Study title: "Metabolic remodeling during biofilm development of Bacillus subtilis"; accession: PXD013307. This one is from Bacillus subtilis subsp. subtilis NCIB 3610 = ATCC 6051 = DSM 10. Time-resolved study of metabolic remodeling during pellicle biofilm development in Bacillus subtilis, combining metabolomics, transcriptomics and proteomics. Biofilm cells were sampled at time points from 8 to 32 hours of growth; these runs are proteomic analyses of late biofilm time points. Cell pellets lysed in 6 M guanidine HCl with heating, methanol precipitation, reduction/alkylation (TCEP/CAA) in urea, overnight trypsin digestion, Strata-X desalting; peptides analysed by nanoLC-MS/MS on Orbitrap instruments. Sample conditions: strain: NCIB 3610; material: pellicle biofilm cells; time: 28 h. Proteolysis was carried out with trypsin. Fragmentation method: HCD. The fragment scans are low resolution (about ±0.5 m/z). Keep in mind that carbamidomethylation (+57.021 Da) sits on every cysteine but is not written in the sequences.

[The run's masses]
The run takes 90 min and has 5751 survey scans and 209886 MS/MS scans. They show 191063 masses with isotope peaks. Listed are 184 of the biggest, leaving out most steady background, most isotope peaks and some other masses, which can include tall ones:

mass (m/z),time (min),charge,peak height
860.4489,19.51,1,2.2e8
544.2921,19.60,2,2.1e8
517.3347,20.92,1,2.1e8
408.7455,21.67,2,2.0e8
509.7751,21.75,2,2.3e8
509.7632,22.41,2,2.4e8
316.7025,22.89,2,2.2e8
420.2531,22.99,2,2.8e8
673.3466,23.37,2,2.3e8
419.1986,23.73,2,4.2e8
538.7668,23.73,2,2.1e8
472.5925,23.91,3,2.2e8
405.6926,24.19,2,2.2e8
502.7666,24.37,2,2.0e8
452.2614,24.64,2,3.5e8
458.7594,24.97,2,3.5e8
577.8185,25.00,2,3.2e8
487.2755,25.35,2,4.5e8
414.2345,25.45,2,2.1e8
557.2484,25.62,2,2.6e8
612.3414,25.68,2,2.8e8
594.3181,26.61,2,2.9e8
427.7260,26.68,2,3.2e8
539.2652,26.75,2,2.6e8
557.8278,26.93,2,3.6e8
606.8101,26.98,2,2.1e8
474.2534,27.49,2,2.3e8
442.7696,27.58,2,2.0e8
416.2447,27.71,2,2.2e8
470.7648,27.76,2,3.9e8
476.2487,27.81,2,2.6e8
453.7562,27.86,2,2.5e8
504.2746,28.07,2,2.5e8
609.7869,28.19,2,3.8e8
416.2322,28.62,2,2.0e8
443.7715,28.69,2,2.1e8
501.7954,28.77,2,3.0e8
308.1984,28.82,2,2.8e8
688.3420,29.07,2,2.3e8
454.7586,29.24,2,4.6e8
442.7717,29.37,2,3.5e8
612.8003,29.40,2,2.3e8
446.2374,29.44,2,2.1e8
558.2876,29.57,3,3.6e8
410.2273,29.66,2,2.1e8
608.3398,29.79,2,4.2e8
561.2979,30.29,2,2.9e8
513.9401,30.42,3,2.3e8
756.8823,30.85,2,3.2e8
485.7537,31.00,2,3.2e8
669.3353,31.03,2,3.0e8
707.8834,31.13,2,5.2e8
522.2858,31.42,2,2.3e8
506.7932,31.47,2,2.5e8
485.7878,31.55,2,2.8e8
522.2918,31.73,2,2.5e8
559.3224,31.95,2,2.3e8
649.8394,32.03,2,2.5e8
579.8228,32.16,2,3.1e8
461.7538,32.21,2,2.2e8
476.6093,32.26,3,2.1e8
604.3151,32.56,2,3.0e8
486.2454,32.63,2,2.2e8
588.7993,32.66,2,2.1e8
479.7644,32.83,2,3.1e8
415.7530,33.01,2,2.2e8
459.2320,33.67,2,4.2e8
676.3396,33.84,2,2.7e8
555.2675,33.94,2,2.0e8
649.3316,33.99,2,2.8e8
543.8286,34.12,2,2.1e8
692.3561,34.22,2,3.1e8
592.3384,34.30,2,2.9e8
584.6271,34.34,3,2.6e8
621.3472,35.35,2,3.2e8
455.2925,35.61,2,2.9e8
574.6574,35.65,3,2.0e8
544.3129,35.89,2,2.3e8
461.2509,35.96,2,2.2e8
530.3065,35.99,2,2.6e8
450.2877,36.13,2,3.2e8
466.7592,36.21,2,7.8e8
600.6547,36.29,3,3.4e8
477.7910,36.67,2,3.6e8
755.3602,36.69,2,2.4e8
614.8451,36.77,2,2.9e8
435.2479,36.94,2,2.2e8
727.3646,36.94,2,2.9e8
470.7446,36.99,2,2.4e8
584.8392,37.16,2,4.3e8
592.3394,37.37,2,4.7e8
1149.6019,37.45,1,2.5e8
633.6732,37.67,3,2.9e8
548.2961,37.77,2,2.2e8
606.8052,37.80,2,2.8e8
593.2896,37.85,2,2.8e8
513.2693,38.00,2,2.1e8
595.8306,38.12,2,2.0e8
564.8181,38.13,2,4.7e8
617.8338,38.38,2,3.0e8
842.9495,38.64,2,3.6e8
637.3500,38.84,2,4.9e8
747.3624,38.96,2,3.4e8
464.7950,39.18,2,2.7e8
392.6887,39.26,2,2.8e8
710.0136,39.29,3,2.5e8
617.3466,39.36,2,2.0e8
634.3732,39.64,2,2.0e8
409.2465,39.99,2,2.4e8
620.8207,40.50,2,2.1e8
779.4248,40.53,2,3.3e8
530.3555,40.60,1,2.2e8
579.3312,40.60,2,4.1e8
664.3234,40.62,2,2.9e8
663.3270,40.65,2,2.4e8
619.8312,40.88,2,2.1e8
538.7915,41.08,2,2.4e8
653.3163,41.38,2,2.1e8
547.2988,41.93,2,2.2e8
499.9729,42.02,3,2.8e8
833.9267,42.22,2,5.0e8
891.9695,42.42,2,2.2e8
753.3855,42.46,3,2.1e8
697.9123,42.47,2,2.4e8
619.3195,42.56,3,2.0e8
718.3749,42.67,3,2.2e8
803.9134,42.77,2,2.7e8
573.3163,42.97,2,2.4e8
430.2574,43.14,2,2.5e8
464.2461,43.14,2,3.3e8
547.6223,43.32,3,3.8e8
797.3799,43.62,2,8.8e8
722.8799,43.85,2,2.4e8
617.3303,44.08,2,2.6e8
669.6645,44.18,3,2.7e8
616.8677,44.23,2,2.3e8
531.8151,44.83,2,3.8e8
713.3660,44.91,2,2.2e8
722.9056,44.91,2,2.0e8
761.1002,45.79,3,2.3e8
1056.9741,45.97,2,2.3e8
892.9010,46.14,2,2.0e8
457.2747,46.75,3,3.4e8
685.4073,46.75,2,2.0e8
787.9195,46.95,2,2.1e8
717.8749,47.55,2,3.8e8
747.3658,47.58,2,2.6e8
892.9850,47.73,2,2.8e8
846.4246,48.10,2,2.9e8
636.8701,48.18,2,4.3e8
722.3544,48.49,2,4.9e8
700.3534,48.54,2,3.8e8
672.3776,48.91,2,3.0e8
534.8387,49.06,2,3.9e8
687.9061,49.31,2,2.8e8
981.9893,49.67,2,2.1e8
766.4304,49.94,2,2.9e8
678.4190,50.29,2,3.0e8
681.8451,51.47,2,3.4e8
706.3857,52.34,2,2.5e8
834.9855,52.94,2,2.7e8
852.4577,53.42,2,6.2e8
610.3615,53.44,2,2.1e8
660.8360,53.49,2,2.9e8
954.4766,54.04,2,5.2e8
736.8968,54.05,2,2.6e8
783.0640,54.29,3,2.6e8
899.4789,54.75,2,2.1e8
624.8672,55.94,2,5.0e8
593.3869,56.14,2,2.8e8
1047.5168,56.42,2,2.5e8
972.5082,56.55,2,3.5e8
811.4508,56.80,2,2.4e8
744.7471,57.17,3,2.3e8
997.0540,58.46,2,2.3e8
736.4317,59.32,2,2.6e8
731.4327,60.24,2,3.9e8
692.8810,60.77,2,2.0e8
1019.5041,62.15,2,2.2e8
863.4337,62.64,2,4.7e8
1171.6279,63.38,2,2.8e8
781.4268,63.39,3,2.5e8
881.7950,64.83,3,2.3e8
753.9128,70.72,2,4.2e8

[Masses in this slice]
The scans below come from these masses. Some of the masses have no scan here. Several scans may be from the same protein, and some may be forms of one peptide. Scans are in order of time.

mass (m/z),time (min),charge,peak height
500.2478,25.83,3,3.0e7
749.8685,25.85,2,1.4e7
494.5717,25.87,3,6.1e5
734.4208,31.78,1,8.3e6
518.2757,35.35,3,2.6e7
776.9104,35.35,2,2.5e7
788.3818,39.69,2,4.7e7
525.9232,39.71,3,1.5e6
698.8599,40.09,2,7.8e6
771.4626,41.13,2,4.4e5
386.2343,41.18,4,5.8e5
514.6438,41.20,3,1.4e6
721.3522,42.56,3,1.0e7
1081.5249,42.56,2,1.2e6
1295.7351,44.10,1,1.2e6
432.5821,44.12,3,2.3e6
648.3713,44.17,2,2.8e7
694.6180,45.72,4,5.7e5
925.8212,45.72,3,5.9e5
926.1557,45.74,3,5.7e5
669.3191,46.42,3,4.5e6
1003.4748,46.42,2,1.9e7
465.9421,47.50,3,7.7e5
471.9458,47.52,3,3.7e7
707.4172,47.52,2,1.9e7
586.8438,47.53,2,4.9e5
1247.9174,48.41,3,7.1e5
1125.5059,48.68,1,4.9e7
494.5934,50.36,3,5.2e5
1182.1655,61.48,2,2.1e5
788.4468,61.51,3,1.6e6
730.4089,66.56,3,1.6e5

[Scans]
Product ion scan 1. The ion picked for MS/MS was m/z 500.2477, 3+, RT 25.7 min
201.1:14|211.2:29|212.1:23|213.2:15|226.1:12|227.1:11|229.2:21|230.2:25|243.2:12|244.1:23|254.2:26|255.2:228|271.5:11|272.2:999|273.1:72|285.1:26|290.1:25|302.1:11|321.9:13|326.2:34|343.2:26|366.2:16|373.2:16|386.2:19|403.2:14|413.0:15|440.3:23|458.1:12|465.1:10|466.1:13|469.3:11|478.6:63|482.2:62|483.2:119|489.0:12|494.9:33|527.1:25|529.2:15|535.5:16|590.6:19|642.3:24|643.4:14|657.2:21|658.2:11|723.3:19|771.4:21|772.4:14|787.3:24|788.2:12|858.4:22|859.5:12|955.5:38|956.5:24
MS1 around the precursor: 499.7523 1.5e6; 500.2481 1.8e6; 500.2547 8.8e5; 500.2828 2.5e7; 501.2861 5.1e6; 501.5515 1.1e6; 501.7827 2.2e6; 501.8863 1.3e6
Top hit: WDQNPSELRPEK
ID confidence: 90%
Interpreted peaks: 642.3 -> y5, 771.4 -> y6, 858.4 -> y7, 955.5 -> y8, 478.6 -> y8^2+, 859.5 -> y7 M+1, 956.5 -> y8 M+1

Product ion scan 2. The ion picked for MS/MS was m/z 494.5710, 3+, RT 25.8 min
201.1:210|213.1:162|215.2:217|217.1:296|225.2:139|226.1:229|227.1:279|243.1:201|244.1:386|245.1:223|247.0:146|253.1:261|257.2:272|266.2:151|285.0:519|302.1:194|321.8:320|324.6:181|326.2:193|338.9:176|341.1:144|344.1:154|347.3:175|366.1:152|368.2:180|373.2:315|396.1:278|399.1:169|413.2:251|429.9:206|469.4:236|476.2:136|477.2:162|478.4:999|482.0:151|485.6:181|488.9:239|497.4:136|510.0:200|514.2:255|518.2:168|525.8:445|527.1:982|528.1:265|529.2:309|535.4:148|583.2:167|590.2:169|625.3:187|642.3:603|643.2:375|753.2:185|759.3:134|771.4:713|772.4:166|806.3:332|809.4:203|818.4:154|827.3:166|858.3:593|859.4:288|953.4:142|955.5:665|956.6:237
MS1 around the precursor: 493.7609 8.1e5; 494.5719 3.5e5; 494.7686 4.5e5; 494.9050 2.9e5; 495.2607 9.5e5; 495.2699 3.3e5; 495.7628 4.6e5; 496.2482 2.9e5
Relative to scan 1, the neutral mass is about 17.03 Da lighter. The peaks in common include that scan's y5, y6, y7, y8 and y8^2+.
Top hit: WDQ(-nh3)NPSELRPEK
ID confidence: 65%
Competing matches: WDQN(-nh3)PSELRPEK (confidence 10%)
These differ only in where the modification sits.
Interpreted peaks (first sequence): 373.2 -> y3, 529.2 -> y4, 642.3 -> y5, 321.8 -> y5^2+, 771.4 -> y6, 858.3 -> y7, 429.9 -> y7^2+, 955.5 -> y8, 478.4 -> y8^2+, 535.4 -> y9^2+, 302.1 -> b2, 413.2 -> b3, 527.1 -> b4, 953.4 -> b8, 477.2 -> b8^2+, 625.3 -> y5-NH3, 396.1 -> b3-NH3, 528.1 -> b4 M+1, 772.4 -> y6 M+1, 859.4 -> y7 M+1, 956.6 -> y8 M+1

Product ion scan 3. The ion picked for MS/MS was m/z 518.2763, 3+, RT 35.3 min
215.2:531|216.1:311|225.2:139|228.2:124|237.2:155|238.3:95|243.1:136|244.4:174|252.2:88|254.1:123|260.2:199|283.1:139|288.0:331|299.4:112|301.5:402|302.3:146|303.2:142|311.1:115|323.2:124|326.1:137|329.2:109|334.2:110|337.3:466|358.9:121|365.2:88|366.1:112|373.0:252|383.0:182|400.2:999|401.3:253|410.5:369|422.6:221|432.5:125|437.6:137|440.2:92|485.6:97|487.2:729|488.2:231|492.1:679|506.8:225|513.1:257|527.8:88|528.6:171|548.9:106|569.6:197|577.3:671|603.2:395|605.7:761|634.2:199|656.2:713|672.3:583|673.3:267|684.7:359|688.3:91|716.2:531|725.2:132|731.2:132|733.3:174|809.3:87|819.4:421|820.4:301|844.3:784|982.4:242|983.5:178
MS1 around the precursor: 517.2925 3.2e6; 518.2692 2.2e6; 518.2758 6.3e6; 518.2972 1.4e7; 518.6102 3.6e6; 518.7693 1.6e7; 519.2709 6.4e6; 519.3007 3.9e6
Top hit: ELTGGLYFGQPSKR
ID confidence: 99%
Interpreted peaks: 303.2 -> y2, 487.2 -> y4, 672.3 -> y6, 819.4 -> y7, 410.5 -> y7^2+, 982.4 -> y8, 492.1 -> y8^2+, 366.1 -> y9^3+, 577.3 -> y10^2+, 605.7 -> y11^2+, 656.2 -> y12^2+, 243.1 -> b2, 326.1 -> b3-H2O, 440.2 -> b5-H2O, 215.2 -> a2, 488.2 -> y4 M+1, 673.3 -> y6 M+1, 983.5 -> y8 M+1

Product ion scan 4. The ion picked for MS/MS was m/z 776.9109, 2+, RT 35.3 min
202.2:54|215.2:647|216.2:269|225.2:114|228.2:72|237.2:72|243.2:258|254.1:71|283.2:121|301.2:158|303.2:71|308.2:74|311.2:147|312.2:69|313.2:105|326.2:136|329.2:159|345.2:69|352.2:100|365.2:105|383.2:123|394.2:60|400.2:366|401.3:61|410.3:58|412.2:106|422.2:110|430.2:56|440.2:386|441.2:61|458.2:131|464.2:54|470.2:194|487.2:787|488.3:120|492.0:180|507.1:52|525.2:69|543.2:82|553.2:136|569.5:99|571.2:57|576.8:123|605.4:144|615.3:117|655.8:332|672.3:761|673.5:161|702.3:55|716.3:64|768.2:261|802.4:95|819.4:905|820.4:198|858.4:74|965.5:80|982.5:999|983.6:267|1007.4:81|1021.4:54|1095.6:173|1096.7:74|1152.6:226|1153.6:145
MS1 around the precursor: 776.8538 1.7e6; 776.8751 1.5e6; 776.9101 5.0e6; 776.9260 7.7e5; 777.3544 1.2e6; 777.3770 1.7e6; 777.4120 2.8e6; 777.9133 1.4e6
Same neutral mass as scan 3, in a different charge state and at about the same time. The peaks in common include that scan's y6, y7, y7^2+, y8, y8^2+, y10^2+, y11^2+ and y12^2+.
Top hit: ELTGGLYFGQPSKR
ID confidence: 99%
Interpreted peaks: 303.2 -> y2, 487.2 -> y4, 615.3 -> y5, 672.3 -> y6, 819.4 -> y7, 410.3 -> y7^2+, 982.5 -> y8, 492.0 -> y8^2+, 1095.6 -> y9, 1152.6 -> y10, 576.8 -> y10^2+, 605.4 -> y11^2+, 655.8 -> y12^2+, 243.2 -> b2, 458.2 -> b5, 571.2 -> b6, 470.2 -> y4-NH3, 802.4 -> y7-NH3, 225.2 -> b2-H2O, 326.2 -> b3-H2O, 383.2 -> b4-H2O, 440.2 -> b5-H2O, 553.2 -> b6-H2O, 716.3 -> b7-H2O, 215.2 -> a2, 430.2 -> a5, 543.2 -> a6, 488.3 -> y4 M+1, 673.5 -> y6 M+1, 820.4 -> y7 M+1, 983.6 -> y8 M+1, 1096.7 -> y9 M+1, 1153.6 -> y10 M+1

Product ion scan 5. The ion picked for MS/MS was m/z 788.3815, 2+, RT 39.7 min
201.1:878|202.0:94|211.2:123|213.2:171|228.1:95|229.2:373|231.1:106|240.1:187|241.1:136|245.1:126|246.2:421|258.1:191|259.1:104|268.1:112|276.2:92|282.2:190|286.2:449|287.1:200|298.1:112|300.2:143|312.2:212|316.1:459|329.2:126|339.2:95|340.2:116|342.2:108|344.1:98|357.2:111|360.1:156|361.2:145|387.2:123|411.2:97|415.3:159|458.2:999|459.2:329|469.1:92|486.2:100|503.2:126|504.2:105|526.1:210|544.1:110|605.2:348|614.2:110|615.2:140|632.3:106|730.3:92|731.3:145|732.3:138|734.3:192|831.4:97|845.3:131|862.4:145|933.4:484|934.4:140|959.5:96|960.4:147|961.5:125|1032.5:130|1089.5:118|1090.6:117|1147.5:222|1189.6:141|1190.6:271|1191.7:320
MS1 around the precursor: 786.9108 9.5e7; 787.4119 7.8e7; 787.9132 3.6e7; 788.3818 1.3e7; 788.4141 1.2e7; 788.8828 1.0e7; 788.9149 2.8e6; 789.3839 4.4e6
Top hit: EVAEDVAQEFPDVK
ID confidence: 99%
Interpreted peaks: 246.2 -> y2, 361.2 -> y3, 458.2 -> y4, 605.2 -> y5, 734.3 -> y6, 862.4 -> y7, 933.4 -> y8, 1032.5 -> y9, 1147.5 -> y10, 229.2 -> b2, 300.2 -> b3, 544.1 -> b5, 228.1 -> y2-H2O, 344.1 -> y3-NH3, 845.3 -> y7-NH3, 282.2 -> b3-H2O, 411.2 -> b4-H2O, 526.1 -> b5-H2O, 201.1 -> a2, 615.2 -> a6, 459.2 -> y4 M+1, 934.4 -> y8 M+1

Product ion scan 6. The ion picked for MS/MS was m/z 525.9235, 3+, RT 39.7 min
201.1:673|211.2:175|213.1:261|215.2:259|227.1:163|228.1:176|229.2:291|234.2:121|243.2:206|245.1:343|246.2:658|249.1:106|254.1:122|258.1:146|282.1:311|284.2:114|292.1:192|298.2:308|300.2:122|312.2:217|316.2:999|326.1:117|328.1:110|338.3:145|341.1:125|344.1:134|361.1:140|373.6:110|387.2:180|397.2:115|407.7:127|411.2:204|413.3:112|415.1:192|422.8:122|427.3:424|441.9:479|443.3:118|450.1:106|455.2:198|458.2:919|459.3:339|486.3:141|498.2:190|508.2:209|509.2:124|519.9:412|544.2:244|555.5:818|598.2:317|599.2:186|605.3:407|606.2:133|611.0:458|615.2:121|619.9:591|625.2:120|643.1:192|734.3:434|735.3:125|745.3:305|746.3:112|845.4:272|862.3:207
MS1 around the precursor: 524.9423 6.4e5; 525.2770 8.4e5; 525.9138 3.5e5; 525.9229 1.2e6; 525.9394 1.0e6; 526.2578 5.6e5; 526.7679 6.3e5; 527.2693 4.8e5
The same neutral mass as scan 5, at another charge and at about the same time. Recurring here: that scan's b3, b5, y2, y3, y4, y5 and y6.
Top hit: EVAEDVAQEFPDVK
ID confidence: 99%
Interpreted peaks: 246.2 -> y2, 361.1 -> y3, 458.2 -> y4, 605.3 -> y5, 734.3 -> y6, 300.2 -> b3, 544.2 -> b5, 486.3 -> b9^2+, 228.1 -> y2-H2O, 344.1 -> y3-NH3, 845.4 -> y7-NH3, 282.1 -> b3-H2O, 411.2 -> b4-H2O, 625.2 -> b6-H2O, 201.1 -> a2, 519.9 -> prec-H2O^3+, 459.3 -> y4 M+1, 606.2 -> y5 M+1, 735.3 -> y6 M+1

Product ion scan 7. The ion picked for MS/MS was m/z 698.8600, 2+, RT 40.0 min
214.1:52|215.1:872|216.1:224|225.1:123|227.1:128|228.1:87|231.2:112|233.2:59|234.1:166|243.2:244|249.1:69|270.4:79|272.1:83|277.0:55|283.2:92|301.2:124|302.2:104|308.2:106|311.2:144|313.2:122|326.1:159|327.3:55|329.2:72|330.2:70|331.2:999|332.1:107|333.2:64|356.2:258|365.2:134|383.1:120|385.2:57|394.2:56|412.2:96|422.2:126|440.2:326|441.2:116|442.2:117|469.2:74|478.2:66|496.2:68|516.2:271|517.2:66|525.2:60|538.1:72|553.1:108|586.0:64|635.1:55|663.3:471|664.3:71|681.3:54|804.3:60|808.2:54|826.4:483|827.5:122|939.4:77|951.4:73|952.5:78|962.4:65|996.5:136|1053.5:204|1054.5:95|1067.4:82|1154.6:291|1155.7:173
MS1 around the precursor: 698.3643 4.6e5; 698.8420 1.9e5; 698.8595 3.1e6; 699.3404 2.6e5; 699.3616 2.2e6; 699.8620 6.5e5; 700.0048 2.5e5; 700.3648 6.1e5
Compared with scan 3, the neutral mass is about 156.10 Da lighter. Recurring here: scan 3's b2. Shifted by that mass: that scan's y4 to 331.2 (y3 here), y6 to 516.2 (y5 here), y7 to 663.3 (y6 here), y8 to 826.4 (y7 here).
Top hit: ELTGGLYFGQPSK
ID confidence: 99%
Interpreted peaks: 234.1 -> y2, 331.2 -> y3, 516.2 -> y5, 663.3 -> y6, 826.4 -> y7, 939.4 -> y8, 996.5 -> y9, 1053.5 -> y10, 1154.6 -> y11, 243.2 -> b2, 313.2 -> y3-H2O, 442.2 -> y4-NH3, 225.1 -> b2-H2O, 326.1 -> b3-H2O, 383.1 -> b4-H2O, 440.2 -> b5-H2O, 215.1 -> a2, 517.2 -> y5 M+1, 664.3 -> y6 M+1, 827.5 -> y7 M+1, 1054.5 -> y10 M+1, 1155.7 -> y11 M+1

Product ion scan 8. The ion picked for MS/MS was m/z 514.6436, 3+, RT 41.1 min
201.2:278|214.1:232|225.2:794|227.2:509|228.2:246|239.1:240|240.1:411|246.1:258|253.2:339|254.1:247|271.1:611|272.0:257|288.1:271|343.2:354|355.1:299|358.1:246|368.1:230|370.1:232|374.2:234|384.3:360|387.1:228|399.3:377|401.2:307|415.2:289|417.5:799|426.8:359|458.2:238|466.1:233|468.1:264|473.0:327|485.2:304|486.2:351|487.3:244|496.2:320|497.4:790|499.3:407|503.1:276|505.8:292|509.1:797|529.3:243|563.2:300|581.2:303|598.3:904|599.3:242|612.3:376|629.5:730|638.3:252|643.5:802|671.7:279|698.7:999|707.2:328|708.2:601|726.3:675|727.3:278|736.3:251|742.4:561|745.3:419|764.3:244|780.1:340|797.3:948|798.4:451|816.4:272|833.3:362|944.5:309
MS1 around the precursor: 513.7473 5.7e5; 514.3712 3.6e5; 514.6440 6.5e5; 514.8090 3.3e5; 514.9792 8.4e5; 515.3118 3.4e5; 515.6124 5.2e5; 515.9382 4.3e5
Top hit: KQLDLFANLRPVK
ID confidence: 99%
Interpreted peaks: 246.1 -> y2, 343.2 -> y3, 499.3 -> y4, 612.3 -> y5, 726.3 -> y6, 797.3 -> y7, 399.3 -> y7^2+, 944.5 -> y8, 473.0 -> y8^2+, 529.3 -> y9^2+, 643.5 -> y11^2+, 707.2 -> y12^2+, 370.1 -> b3, 485.2 -> b4, 598.3 -> b5, 745.3 -> b6, 816.4 -> b7, 239.1 -> b2-H2O, 468.1 -> b4-NH3, 599.3 -> b5 M+1, 727.3 -> y6 M+1, 798.4 -> y7 M+1

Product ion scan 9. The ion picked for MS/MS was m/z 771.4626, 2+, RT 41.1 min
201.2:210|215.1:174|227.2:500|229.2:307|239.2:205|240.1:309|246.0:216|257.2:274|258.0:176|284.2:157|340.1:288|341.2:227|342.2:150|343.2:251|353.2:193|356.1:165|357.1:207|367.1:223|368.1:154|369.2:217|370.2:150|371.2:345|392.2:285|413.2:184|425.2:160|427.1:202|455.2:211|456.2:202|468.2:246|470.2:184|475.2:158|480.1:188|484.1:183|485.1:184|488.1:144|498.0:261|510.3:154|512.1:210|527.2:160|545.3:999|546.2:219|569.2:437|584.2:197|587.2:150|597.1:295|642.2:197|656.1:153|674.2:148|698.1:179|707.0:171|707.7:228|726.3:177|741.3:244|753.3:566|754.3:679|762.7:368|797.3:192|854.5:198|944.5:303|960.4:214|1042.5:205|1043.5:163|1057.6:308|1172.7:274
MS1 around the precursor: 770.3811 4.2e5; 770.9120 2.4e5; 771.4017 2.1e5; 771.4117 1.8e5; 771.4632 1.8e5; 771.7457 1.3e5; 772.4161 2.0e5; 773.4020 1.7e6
The same neutral mass as scan 8, in a different charge state and at about the same time. Recurring here: that scan's b3, y2, y3, y6 and y8.
Top hit: KQLDLFANLRPVK
ID confidence: 99%
Interpreted peaks: 246.0 -> y2, 343.2 -> y3, 726.3 -> y6, 944.5 -> y8, 1057.6 -> y9, 1172.7 -> y10, 257.2 -> b2, 370.2 -> b3, 239.2 -> b2-H2O, 240.1 -> b2-NH3, 353.2 -> b3-NH3, 468.2 -> b4-NH3, 229.2 -> a2, 762.7 -> prec-H2O^2+

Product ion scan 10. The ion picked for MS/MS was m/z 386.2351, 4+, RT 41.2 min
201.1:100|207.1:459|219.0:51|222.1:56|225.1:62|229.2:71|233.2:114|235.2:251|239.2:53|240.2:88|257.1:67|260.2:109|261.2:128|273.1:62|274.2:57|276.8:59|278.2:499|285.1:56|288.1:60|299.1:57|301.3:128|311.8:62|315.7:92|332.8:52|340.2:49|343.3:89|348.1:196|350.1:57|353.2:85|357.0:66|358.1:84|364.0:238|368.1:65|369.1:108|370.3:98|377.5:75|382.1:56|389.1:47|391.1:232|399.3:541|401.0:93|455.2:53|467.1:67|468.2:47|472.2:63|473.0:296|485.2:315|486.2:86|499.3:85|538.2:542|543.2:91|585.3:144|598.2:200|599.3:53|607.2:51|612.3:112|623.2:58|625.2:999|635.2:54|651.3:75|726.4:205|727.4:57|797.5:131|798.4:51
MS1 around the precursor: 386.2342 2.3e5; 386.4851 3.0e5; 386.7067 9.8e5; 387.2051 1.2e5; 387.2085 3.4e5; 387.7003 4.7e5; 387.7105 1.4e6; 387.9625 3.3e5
The same neutral mass as scan 9, in a different charge state and at about the same time. Recurring here: scan 9's b2, y3 and y6.
Top hit: KQLDLFANLRPVK
ID confidence: 99%
Interpreted peaks: 343.3 -> y3, 499.3 -> y4, 612.3 -> y5, 726.4 -> y6, 364.0 -> y6^2+, 797.5 -> y7, 399.3 -> y7^2+, 473.0 -> y8^2+, 315.7 -> y8^3+, 257.1 -> b2, 485.2 -> b4, 598.2 -> b5, 353.2 -> b3-NH3 or y9^3+, 486.2 -> b4 M+1, 599.3 -> b5 M+1

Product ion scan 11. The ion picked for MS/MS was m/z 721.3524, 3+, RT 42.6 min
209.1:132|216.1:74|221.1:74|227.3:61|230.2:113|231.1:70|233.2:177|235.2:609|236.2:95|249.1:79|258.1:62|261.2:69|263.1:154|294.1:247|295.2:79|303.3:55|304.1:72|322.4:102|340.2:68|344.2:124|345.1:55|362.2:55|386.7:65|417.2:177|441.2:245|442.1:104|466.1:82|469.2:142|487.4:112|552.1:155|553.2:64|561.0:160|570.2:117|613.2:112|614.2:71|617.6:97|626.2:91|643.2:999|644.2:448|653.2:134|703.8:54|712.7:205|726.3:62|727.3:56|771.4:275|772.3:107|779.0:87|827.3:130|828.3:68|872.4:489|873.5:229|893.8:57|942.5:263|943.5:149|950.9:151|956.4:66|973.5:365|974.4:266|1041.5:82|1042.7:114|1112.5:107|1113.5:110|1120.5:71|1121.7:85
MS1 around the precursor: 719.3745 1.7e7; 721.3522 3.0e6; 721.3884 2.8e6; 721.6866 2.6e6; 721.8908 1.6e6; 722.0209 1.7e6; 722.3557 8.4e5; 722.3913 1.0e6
Top hit: YVNTEGEQEAVDTLFYKR
ID confidence: 99%
Interpreted peaks: 303.3 -> y2, 466.1 -> y3, 613.2 -> y4, 726.3 -> y5, 827.3 -> y6, 942.5 -> y7, 1041.5 -> y8, 1112.5 -> y9, 950.9 -> y16^2+, 263.1 -> b2, 235.2 -> a2, 828.3 -> y6 M+1, 943.5 -> y7 M+1

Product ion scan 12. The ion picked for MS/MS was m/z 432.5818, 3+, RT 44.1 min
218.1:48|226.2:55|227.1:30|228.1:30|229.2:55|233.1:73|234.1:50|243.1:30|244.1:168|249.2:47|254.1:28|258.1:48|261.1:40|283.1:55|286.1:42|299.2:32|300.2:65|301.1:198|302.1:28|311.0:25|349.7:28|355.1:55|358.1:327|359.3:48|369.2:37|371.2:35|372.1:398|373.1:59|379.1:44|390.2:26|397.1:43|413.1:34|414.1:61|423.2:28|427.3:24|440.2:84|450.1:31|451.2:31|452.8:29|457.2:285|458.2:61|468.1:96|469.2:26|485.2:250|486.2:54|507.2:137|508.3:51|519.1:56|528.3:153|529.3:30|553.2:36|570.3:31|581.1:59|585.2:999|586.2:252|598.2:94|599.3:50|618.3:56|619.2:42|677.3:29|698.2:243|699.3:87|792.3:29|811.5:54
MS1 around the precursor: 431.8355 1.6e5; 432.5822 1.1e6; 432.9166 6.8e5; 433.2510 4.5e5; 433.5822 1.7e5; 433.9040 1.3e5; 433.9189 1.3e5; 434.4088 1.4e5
Top hit: NADAILLGAVGGPK
ID confidence: 99%
Interpreted peaks: 244.1 -> y2, 301.1 -> y3, 358.1 -> y4, 457.2 -> y5, 528.3 -> y6, 585.2 -> y7, 698.2 -> y8, 349.7 -> y8^2+, 811.5 -> y9, 372.1 -> b4, 485.2 -> b5, 598.2 -> b6, 440.2 -> y5-NH3, 355.1 -> b4-NH3, 468.1 -> b5-NH3, 359.3 -> y4 M+1, 373.1 -> b4 M+1, 458.2 -> y5 M+1, 469.2 -> b5-NH3 M+1, 486.2 -> b5 M+1, 529.3 -> y6 M+1, 586.2 -> y7 M+1, 699.3 -> y8 M+1

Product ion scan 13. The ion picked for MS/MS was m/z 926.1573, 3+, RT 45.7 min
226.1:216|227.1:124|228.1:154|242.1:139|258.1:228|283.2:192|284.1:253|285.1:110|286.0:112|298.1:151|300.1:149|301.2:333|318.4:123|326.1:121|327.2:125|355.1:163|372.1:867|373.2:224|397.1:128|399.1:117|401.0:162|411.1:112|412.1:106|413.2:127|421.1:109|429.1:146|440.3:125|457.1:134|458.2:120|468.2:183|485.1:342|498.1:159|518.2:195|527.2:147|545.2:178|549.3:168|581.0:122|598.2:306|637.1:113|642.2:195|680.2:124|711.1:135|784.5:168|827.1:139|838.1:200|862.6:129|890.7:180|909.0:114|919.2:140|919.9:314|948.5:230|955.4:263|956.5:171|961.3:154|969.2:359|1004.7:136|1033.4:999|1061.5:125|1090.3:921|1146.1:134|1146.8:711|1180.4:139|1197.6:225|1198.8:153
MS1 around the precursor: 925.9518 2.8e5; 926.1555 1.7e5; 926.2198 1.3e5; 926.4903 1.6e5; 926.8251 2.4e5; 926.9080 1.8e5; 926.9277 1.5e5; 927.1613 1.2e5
Top hit: NADAILLGAVGGPKWDQNPSELRPEK via the M+1 peak
ID confidence: 95%
Interpreted peaks: 642.2 -> y5, 955.4 -> y8, 1197.6 -> y10, 862.6 -> y14^2+, 890.7 -> y15^2+, 969.2 -> y17^2+, 1004.7 -> y18^2+, 1033.4 -> y19^2+, 1146.1 -> y21^2+, 301.2 -> b3, 372.1 -> b4, 485.1 -> b5, 598.2 -> b6, 258.1 -> y2-H2O, 284.1 -> b3-NH3, 468.2 -> b5-NH3, 355.1 -> b4-NH3 or y3-H2O, 956.5 -> y8 M+1, 1198.8 -> y10 M+1

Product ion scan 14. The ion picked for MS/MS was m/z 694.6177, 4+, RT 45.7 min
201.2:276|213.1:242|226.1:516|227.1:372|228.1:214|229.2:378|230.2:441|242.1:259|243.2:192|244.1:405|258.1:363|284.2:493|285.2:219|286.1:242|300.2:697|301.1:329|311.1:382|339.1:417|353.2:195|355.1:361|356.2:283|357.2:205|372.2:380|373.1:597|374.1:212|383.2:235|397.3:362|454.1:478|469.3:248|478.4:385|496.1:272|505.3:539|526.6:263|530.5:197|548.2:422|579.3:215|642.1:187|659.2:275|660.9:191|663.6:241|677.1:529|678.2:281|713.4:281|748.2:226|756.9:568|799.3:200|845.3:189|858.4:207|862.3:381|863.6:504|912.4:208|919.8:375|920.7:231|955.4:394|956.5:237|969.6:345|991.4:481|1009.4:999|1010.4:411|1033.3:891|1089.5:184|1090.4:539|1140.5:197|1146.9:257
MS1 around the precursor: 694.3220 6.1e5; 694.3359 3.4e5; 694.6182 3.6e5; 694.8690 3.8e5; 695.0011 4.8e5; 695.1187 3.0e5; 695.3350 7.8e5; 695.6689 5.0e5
Against scan 1, this peptide measures about 1276.72 Da heavier. The peaks in common include scan 1's y5, y7, y8 and y8^2+.
Top hit: NADAILLGAVGGPKWDQNPSELRPEK
ID confidence: 99%
Interpreted peaks: 373.1 -> y3, 642.1 -> y5, 858.4 -> y7, 955.4 -> y8, 478.4 -> y8^2+, 862.3 -> y14^2+, 919.8 -> y16^2+, 1033.3 -> y19^2+, 1089.5 -> y20^2+, 372.2 -> b4, 374.1 -> y3 M+1, 956.5 -> y8 M+1

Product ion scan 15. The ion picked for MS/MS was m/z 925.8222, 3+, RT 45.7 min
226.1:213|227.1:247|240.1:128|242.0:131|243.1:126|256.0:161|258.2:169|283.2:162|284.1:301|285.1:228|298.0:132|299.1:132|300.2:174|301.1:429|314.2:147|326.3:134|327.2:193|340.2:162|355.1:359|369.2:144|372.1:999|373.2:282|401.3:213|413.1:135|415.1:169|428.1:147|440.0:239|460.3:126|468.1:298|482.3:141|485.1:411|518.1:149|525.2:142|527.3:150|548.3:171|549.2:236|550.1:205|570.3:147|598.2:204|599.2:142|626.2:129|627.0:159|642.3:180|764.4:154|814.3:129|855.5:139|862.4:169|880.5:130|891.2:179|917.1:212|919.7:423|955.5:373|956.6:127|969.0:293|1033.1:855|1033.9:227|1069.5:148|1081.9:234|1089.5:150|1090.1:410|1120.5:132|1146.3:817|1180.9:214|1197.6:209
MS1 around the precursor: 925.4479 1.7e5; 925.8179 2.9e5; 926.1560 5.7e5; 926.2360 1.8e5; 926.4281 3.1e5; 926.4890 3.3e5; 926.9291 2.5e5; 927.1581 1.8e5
The same neutral mass as scan 14, at another charge and at about the same time. Recurring here: scan 14's b4, y3, y5, y8, y14^2+, y16^2+ and y19^2+.
Top hit: NADAILLGAVGGPKWDQNPSELRPEK
ID confidence: 99%
Interpreted peaks: 373.2 -> y3, 642.3 -> y5, 955.5 -> y8, 1069.5 -> y9, 1197.6 -> y10, 862.4 -> y14^2+, 891.2 -> y15^2+, 919.7 -> y16^2+, 969.0 -> y17^2+, 1033.1 -> y19^2+, 1090.1 -> y20^2+, 1146.3 -> y21^2+, 301.1 -> b3, 372.1 -> b4, 485.1 -> b5, 284.1 -> b3-NH3, 570.3 -> a6, 355.1 -> b4-NH3 or y3-H2O, 956.6 -> y8 M+1

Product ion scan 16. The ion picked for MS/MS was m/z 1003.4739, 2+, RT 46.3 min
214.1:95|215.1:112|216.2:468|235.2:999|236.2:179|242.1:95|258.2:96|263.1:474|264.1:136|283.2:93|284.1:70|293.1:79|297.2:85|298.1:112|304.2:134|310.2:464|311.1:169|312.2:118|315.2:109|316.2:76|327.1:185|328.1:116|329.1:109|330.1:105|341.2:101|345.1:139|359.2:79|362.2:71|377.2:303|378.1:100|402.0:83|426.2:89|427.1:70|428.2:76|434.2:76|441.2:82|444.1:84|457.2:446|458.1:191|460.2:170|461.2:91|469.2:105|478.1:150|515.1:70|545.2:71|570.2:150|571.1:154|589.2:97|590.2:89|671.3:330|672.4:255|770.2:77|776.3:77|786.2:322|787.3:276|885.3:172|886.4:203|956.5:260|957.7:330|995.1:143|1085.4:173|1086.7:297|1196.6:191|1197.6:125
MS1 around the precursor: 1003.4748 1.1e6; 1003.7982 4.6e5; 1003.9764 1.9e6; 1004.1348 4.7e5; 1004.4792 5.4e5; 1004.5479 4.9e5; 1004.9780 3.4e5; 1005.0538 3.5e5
Relative to scan 11, this peptide measures about 156.10 Da lighter. Recurring here: scan 11's b2. Shifted by that mass: scan 11's y3 to 310.2 (y2 here), y4 to 457.2 (y3 here), y5 to 570.2 (y4 here), y6 to 671.3 (y5 here), y7 to 786.2 (y6 here).
Top hit: YVNTEGEQEAVDTLFYK
ID confidence: 99%
Interpreted peaks: 310.2 -> y2, 457.2 -> y3, 570.2 -> y4, 671.3 -> y5, 786.2 -> y6, 885.3 -> y7, 956.5 -> y8, 1085.4 -> y9, 263.1 -> b2, 377.2 -> b3, 478.1 -> b4, 293.1 -> y2-NH3, 359.2 -> b3-H2O, 460.2 -> b4-H2O, 589.2 -> b5-H2O, 776.3 -> b7-NH3, 235.2 -> a2, 378.1 -> b3 M+1

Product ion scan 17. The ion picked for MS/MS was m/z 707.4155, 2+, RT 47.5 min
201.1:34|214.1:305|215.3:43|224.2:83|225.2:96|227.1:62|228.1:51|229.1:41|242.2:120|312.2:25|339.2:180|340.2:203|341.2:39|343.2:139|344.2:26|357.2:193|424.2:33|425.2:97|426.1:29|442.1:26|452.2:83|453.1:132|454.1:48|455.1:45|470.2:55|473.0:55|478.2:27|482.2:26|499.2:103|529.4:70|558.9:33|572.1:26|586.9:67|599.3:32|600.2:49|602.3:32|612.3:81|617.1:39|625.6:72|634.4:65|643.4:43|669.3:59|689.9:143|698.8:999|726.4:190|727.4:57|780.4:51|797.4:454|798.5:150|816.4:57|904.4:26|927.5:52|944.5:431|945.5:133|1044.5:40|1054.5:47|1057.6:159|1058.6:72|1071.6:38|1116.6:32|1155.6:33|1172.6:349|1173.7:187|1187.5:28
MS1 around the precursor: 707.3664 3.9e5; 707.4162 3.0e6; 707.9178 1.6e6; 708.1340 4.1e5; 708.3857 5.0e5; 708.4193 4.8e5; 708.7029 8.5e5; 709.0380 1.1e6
Compared with scan 8, this peptide measures about 128.09 Da lighter. Recurring here: that scan's y3, y4, y5, y6, y7, y8, y9^2+ and y11^2+. Shifted by that mass: that scan's b3 to 242.2 (b2 here), b4 to 357.2 (b3 here), b5 to 470.2 (b4 here).
Top hit: QLDLFANLRPVK
ID confidence: 99%
Interpreted peaks: 343.2 -> y3, 499.2 -> y4, 612.3 -> y5, 726.4 -> y6, 797.4 -> y7, 944.5 -> y8, 1057.6 -> y9, 529.4 -> y9^2+, 1172.6 -> y10, 586.9 -> y10^2+, 643.4 -> y11^2+, 242.2 -> b2, 357.2 -> b3, 470.2 -> b4, 1071.6 -> b9, 482.2 -> y4-NH3, 780.4 -> y7-NH3, 927.5 -> y8-NH3, 1155.6 -> y10-NH3, 224.2 -> b2-H2O, 225.2 -> b2-NH3, 339.2 -> b3-H2O, 340.2 -> b3-NH3, 452.2 -> b4-H2O, 453.1 -> b4-NH3, 599.3 -> b5-H2O, 600.2 -> b5-NH3, 1054.5 -> b9-NH3, 214.1 -> a2, 442.1 -> a4, 698.8 -> prec-H2O^2+, 454.1 -> b4-NH3 M+1, 727.4 -> y6 M+1, 798.5 -> y7 M+1, 945.5 -> y8 M+1, 1058.6 -> y9 M+1, 1173.7 -> y10 M+1

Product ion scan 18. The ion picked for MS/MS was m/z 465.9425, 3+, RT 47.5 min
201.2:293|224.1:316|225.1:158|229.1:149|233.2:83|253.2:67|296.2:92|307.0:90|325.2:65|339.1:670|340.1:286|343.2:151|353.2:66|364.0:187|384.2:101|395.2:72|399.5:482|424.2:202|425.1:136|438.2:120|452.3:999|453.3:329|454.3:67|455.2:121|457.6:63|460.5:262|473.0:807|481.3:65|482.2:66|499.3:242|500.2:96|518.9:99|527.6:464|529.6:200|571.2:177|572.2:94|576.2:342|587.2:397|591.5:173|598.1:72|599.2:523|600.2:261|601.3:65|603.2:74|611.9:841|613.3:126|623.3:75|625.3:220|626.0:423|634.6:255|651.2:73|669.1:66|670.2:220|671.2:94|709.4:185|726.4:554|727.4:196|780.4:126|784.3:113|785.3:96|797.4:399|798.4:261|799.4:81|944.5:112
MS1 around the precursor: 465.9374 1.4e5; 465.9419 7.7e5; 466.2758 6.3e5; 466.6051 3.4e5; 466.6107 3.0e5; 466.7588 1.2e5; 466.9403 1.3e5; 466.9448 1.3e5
Relative to scan 17, this peptide measures about 18.01 Da lighter. The peaks in common include that scan's y3, y4, y6, y7 and y8. Moved by the same mass, divided by the ion's charge: that scan's b3 to 339.1, b4 to 452.3, y11^2+ to 634.6.
Top hit: QLD(-h2o)LFANLRPVK
ID confidence: 85%
Interpreted peaks: 343.2 -> y3, 499.3 -> y4, 726.4 -> y6, 364.0 -> y6^2+, 797.4 -> y7, 399.5 -> y7^2+, 944.5 -> y8, 473.0 -> y8^2+, 353.2 -> y9^3+, 634.6 -> y11^2+, 339.1 -> b3, 452.3 -> b4, 599.2 -> b5, 670.2 -> b6, 784.3 -> b7, 527.6 -> b9^2+, 576.2 -> b10^2+, 325.2 -> y3-H2O, 481.3 -> y4-H2O, 482.2 -> y4-NH3, 709.4 -> y6-NH3, 780.4 -> y7-NH3, 424.2 -> a4, 571.2 -> a5, 625.3 -> b11^2+ or y11-H2O^2+, 453.3 -> b4 M+1, 500.2 -> y4 M+1, 600.2 -> b5 M+1, 671.2 -> b6 M+1, 727.4 -> y6 M+1, 798.4 -> y7 M+1

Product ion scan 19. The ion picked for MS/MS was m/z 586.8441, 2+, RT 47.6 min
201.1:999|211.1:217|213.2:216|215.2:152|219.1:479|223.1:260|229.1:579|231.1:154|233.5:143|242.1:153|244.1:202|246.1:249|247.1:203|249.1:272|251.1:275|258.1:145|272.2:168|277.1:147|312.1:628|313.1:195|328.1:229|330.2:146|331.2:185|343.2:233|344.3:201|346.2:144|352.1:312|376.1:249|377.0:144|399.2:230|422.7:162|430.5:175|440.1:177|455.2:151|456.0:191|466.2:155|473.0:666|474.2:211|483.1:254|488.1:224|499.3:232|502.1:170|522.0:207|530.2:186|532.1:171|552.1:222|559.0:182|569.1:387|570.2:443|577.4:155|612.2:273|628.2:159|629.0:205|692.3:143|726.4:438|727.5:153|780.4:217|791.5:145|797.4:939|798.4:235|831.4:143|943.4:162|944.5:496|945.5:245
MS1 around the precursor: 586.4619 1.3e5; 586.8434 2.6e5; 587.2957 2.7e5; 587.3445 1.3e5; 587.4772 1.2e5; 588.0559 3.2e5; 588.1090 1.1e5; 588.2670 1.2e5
Relative to scan 17, this peptide measures about 241.14 Da lighter. The two peak together, so the shorter may have broken off the longer in the ion source. Shared peaks include that scan's y3, y4, y6, y7 and y8. Shifted by that mass: that scan's b4 to 229.1 (b2 here).
Top hit: DLFANLRPVK
ID confidence: 99%
Interpreted peaks: 246.1 -> y2, 343.2 -> y3, 499.3 -> y4, 726.4 -> y6, 797.4 -> y7, 399.2 -> y7^2+, 944.5 -> y8, 473.0 -> y8^2+, 229.1 -> b2, 376.1 -> b3, 780.4 -> y7-NH3, 211.1 -> b2-H2O, 201.1 -> a2, 727.5 -> y6 M+1, 798.4 -> y7 M+1, 945.5 -> y8 M+1

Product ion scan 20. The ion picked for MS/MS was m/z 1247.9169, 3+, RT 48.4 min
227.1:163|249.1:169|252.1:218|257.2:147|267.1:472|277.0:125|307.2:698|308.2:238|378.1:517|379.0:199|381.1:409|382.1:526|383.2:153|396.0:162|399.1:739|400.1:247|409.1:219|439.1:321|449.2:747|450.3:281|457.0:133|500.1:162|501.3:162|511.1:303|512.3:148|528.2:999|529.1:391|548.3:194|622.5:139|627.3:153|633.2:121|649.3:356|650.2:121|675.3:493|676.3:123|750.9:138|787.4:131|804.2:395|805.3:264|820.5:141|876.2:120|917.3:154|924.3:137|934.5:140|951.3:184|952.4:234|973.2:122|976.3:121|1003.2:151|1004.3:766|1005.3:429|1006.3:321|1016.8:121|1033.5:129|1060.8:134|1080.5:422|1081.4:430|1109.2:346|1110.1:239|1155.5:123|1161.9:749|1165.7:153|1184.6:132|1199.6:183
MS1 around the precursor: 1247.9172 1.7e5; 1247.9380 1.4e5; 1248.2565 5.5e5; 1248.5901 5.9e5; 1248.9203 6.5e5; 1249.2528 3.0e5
Top hit: FNHEFEFEYGLIGGAAIDEHHNPLPEETVAACK
ID confidence: 99%
Interpreted peaks: 307.2 -> y2, 378.1 -> y3, 449.2 -> y4, 548.3 -> y5, 649.3 -> y6, 1004.3 -> y9, 924.3 -> y16^2+, 399.1 -> b3, 528.2 -> b4, 675.3 -> b5, 804.2 -> b6, 951.3 -> b7, 622.5 -> b9^2+, 381.1 -> b3-H2O, 382.1 -> b3-NH3, 500.1 -> a4, 1080.5 -> b8 or y20^2+, 383.2 -> b3-NH3 M+1, 400.1 -> b3 M+1, 450.3 -> y4 M+1, 529.1 -> b4 M+1, 650.2 -> y6 M+1, 676.3 -> b5 M+1, 805.3 -> b6 M+1, 1005.3 -> y9 M+1

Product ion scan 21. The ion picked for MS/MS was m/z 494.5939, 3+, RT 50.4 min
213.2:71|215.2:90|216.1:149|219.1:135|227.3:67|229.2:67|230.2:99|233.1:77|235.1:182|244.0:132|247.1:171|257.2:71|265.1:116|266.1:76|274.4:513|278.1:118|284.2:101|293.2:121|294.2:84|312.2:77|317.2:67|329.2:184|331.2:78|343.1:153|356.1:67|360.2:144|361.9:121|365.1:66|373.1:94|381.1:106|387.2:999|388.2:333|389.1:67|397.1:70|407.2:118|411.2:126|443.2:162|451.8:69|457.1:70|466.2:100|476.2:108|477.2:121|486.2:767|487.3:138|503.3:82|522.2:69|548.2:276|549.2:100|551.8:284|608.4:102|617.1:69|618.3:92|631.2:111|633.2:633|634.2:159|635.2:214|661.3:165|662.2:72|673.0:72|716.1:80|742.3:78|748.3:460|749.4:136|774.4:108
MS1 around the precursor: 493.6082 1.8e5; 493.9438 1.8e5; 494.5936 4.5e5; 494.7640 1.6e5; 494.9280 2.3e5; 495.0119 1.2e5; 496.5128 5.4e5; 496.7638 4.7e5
Top hit: EYIDNVDFVIVR
ID confidence: 99%
Interpreted peaks: 387.2 -> y3, 486.2 -> y4, 633.2 -> y5, 317.2 -> y5^2+, 748.3 -> y6, 635.2 -> b5, 548.2 -> b9^2+, 257.2 -> y2-NH3, 617.1 -> b5-H2O, 388.2 -> y3 M+1, 487.3 -> y4 M+1, 634.2 -> y5 M+1, 749.4 -> y6 M+1

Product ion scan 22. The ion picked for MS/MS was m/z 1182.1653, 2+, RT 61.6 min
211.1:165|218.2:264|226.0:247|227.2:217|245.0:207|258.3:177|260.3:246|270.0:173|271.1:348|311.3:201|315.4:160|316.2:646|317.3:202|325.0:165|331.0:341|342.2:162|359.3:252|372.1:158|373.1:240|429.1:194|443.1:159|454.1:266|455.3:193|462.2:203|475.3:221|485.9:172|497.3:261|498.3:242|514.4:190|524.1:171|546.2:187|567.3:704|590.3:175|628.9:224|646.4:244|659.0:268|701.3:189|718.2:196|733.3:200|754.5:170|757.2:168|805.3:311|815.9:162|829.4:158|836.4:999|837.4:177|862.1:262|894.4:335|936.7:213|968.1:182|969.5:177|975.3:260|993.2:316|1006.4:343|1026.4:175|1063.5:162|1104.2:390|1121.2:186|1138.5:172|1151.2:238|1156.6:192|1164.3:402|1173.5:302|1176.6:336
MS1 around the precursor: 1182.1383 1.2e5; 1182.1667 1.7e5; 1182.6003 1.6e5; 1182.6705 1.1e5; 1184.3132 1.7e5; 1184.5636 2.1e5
Top hit: RIALLPGDGIGPEVLESATDVLK
ID confidence: 99%
Interpreted peaks: 260.3 -> y2, 359.3 -> y3, 733.3 -> y7, 975.3 -> y9, 1104.2 -> y22^2+, 270.0 -> b2, 454.1 -> b4, 567.3 -> b5, 836.4 -> b8, 1006.4 -> b10, 1063.5 -> b11, 646.4 -> y6 or b6-H2O, 1173.5 -> prec-H2O^2+, 837.4 -> b8 M+1

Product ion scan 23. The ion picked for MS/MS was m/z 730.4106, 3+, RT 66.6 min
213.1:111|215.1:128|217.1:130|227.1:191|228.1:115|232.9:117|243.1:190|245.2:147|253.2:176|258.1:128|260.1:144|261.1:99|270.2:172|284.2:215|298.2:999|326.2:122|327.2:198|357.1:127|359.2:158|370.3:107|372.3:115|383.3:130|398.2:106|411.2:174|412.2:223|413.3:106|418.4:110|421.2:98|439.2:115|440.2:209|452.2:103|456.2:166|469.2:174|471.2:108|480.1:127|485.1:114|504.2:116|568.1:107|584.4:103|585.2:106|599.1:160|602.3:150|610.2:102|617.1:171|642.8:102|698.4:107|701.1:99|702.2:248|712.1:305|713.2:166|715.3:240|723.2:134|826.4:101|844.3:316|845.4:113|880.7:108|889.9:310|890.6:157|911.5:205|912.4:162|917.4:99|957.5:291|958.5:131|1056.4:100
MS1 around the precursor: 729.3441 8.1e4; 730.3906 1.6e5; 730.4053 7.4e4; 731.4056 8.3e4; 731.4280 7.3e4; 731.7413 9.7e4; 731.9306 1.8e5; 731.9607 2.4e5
Top hit: IALLPGDGIGPEVLESATD(-h2o)VLK
ID confidence: 25%
Competing matches: IALLPGDGIGPEVLESAT(-h2o)DVLK (confidence 10%)
These differ only in where the modification sits.
Interpreted peaks (first sequence): 260.1 -> y2, 359.2 -> y3, 456.2 -> y4, 715.3 -> y7, 844.3 -> y8, 957.5 -> y9, 1056.4 -> y10, 889.9 -> y18^2+, 298.2 -> b3, 411.2 -> b4, 617.1 -> b13^2+, 243.1 -> y2-NH3, 439.2 -> y4-NH3, 826.4 -> y8-H2O, 270.2 -> a3, 845.4 -> y8 M+1, 958.5 -> y9 M+1

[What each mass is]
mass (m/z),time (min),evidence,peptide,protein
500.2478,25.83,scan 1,WDQNPSELRPEK,leuB
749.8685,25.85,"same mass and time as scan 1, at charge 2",WDQNPSELRPEK,leuB
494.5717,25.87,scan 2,WDQ(-nh3)NPSELRPEK (uncertain),"leuB, if the peptide is right"
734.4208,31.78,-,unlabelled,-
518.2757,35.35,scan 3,ELTGGLYFGQPSKR,leuB
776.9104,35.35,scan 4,ELTGGLYFGQPSKR,leuB
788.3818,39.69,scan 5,EVAEDVAQEFPDVK,leuB
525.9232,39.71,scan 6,EVAEDVAQEFPDVK,leuB
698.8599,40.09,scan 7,ELTGGLYFGQPSK,leuB
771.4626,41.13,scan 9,KQLDLFANLRPVK,leuB
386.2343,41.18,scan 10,KQLDLFANLRPVK,leuB
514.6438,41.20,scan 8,KQLDLFANLRPVK,leuB
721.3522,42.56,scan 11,YVNTEGEQEAVDTLFYKR,leuB
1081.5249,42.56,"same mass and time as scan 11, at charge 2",YVNTEGEQEAVDTLFYKR,leuB
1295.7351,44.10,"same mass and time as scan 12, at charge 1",NADAILLGAVGGPK,leuB
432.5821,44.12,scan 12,NADAILLGAVGGPK,leuB
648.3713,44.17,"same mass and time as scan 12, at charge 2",NADAILLGAVGGPK,leuB
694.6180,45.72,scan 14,NADAILLGAVGGPKWDQNPSELRPEK,leuB
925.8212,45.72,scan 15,NADAILLGAVGGPKWDQNPSELRPEK,leuB
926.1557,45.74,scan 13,NADAILLGAVGGPKWDQNPSELRPEK via the M+1 peak,leuB
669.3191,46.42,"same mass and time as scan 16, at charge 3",YVNTEGEQEAVDTLFYK,leuB
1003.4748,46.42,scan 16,YVNTEGEQEAVDTLFYK,leuB
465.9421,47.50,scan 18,QLD(-h2o)LFANLRPVK,leuB
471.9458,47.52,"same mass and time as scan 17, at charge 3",QLDLFANLRPVK,leuB
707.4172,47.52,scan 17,QLDLFANLRPVK,leuB
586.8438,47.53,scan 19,DLFANLRPVK,leuB
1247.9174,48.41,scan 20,FNHEFEFEYGLIGGAAIDEHHNPLPEETVAACK,leuB
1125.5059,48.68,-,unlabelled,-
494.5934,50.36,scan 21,EYIDNVDFVIVR,leuB
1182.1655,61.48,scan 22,RIALLPGDGIGPEVLESATDVLK,leuB
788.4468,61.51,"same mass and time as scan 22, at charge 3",RIALLPGDGIGPEVLESATDVLK,leuB
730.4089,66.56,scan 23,IALLPGDGIGPEVLESATD(-h2o)VLK (only a guess),"leuB, if the peptide is right"

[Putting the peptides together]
- Scans 1, 3, 4, 5, 6, 7, 8, 9, 10, 11, 12, 13, 14, 15, 16, 17, 18, 19, 20, 21 and 22: 14 peptides of 3-isopropylmalate dehydrogenase (leuB, P05645). These scans cover residues 4-26, 32-90, 97-109, 123-166 and 204-217 of its 365 residues. Scans 2 and 23 may belong here too.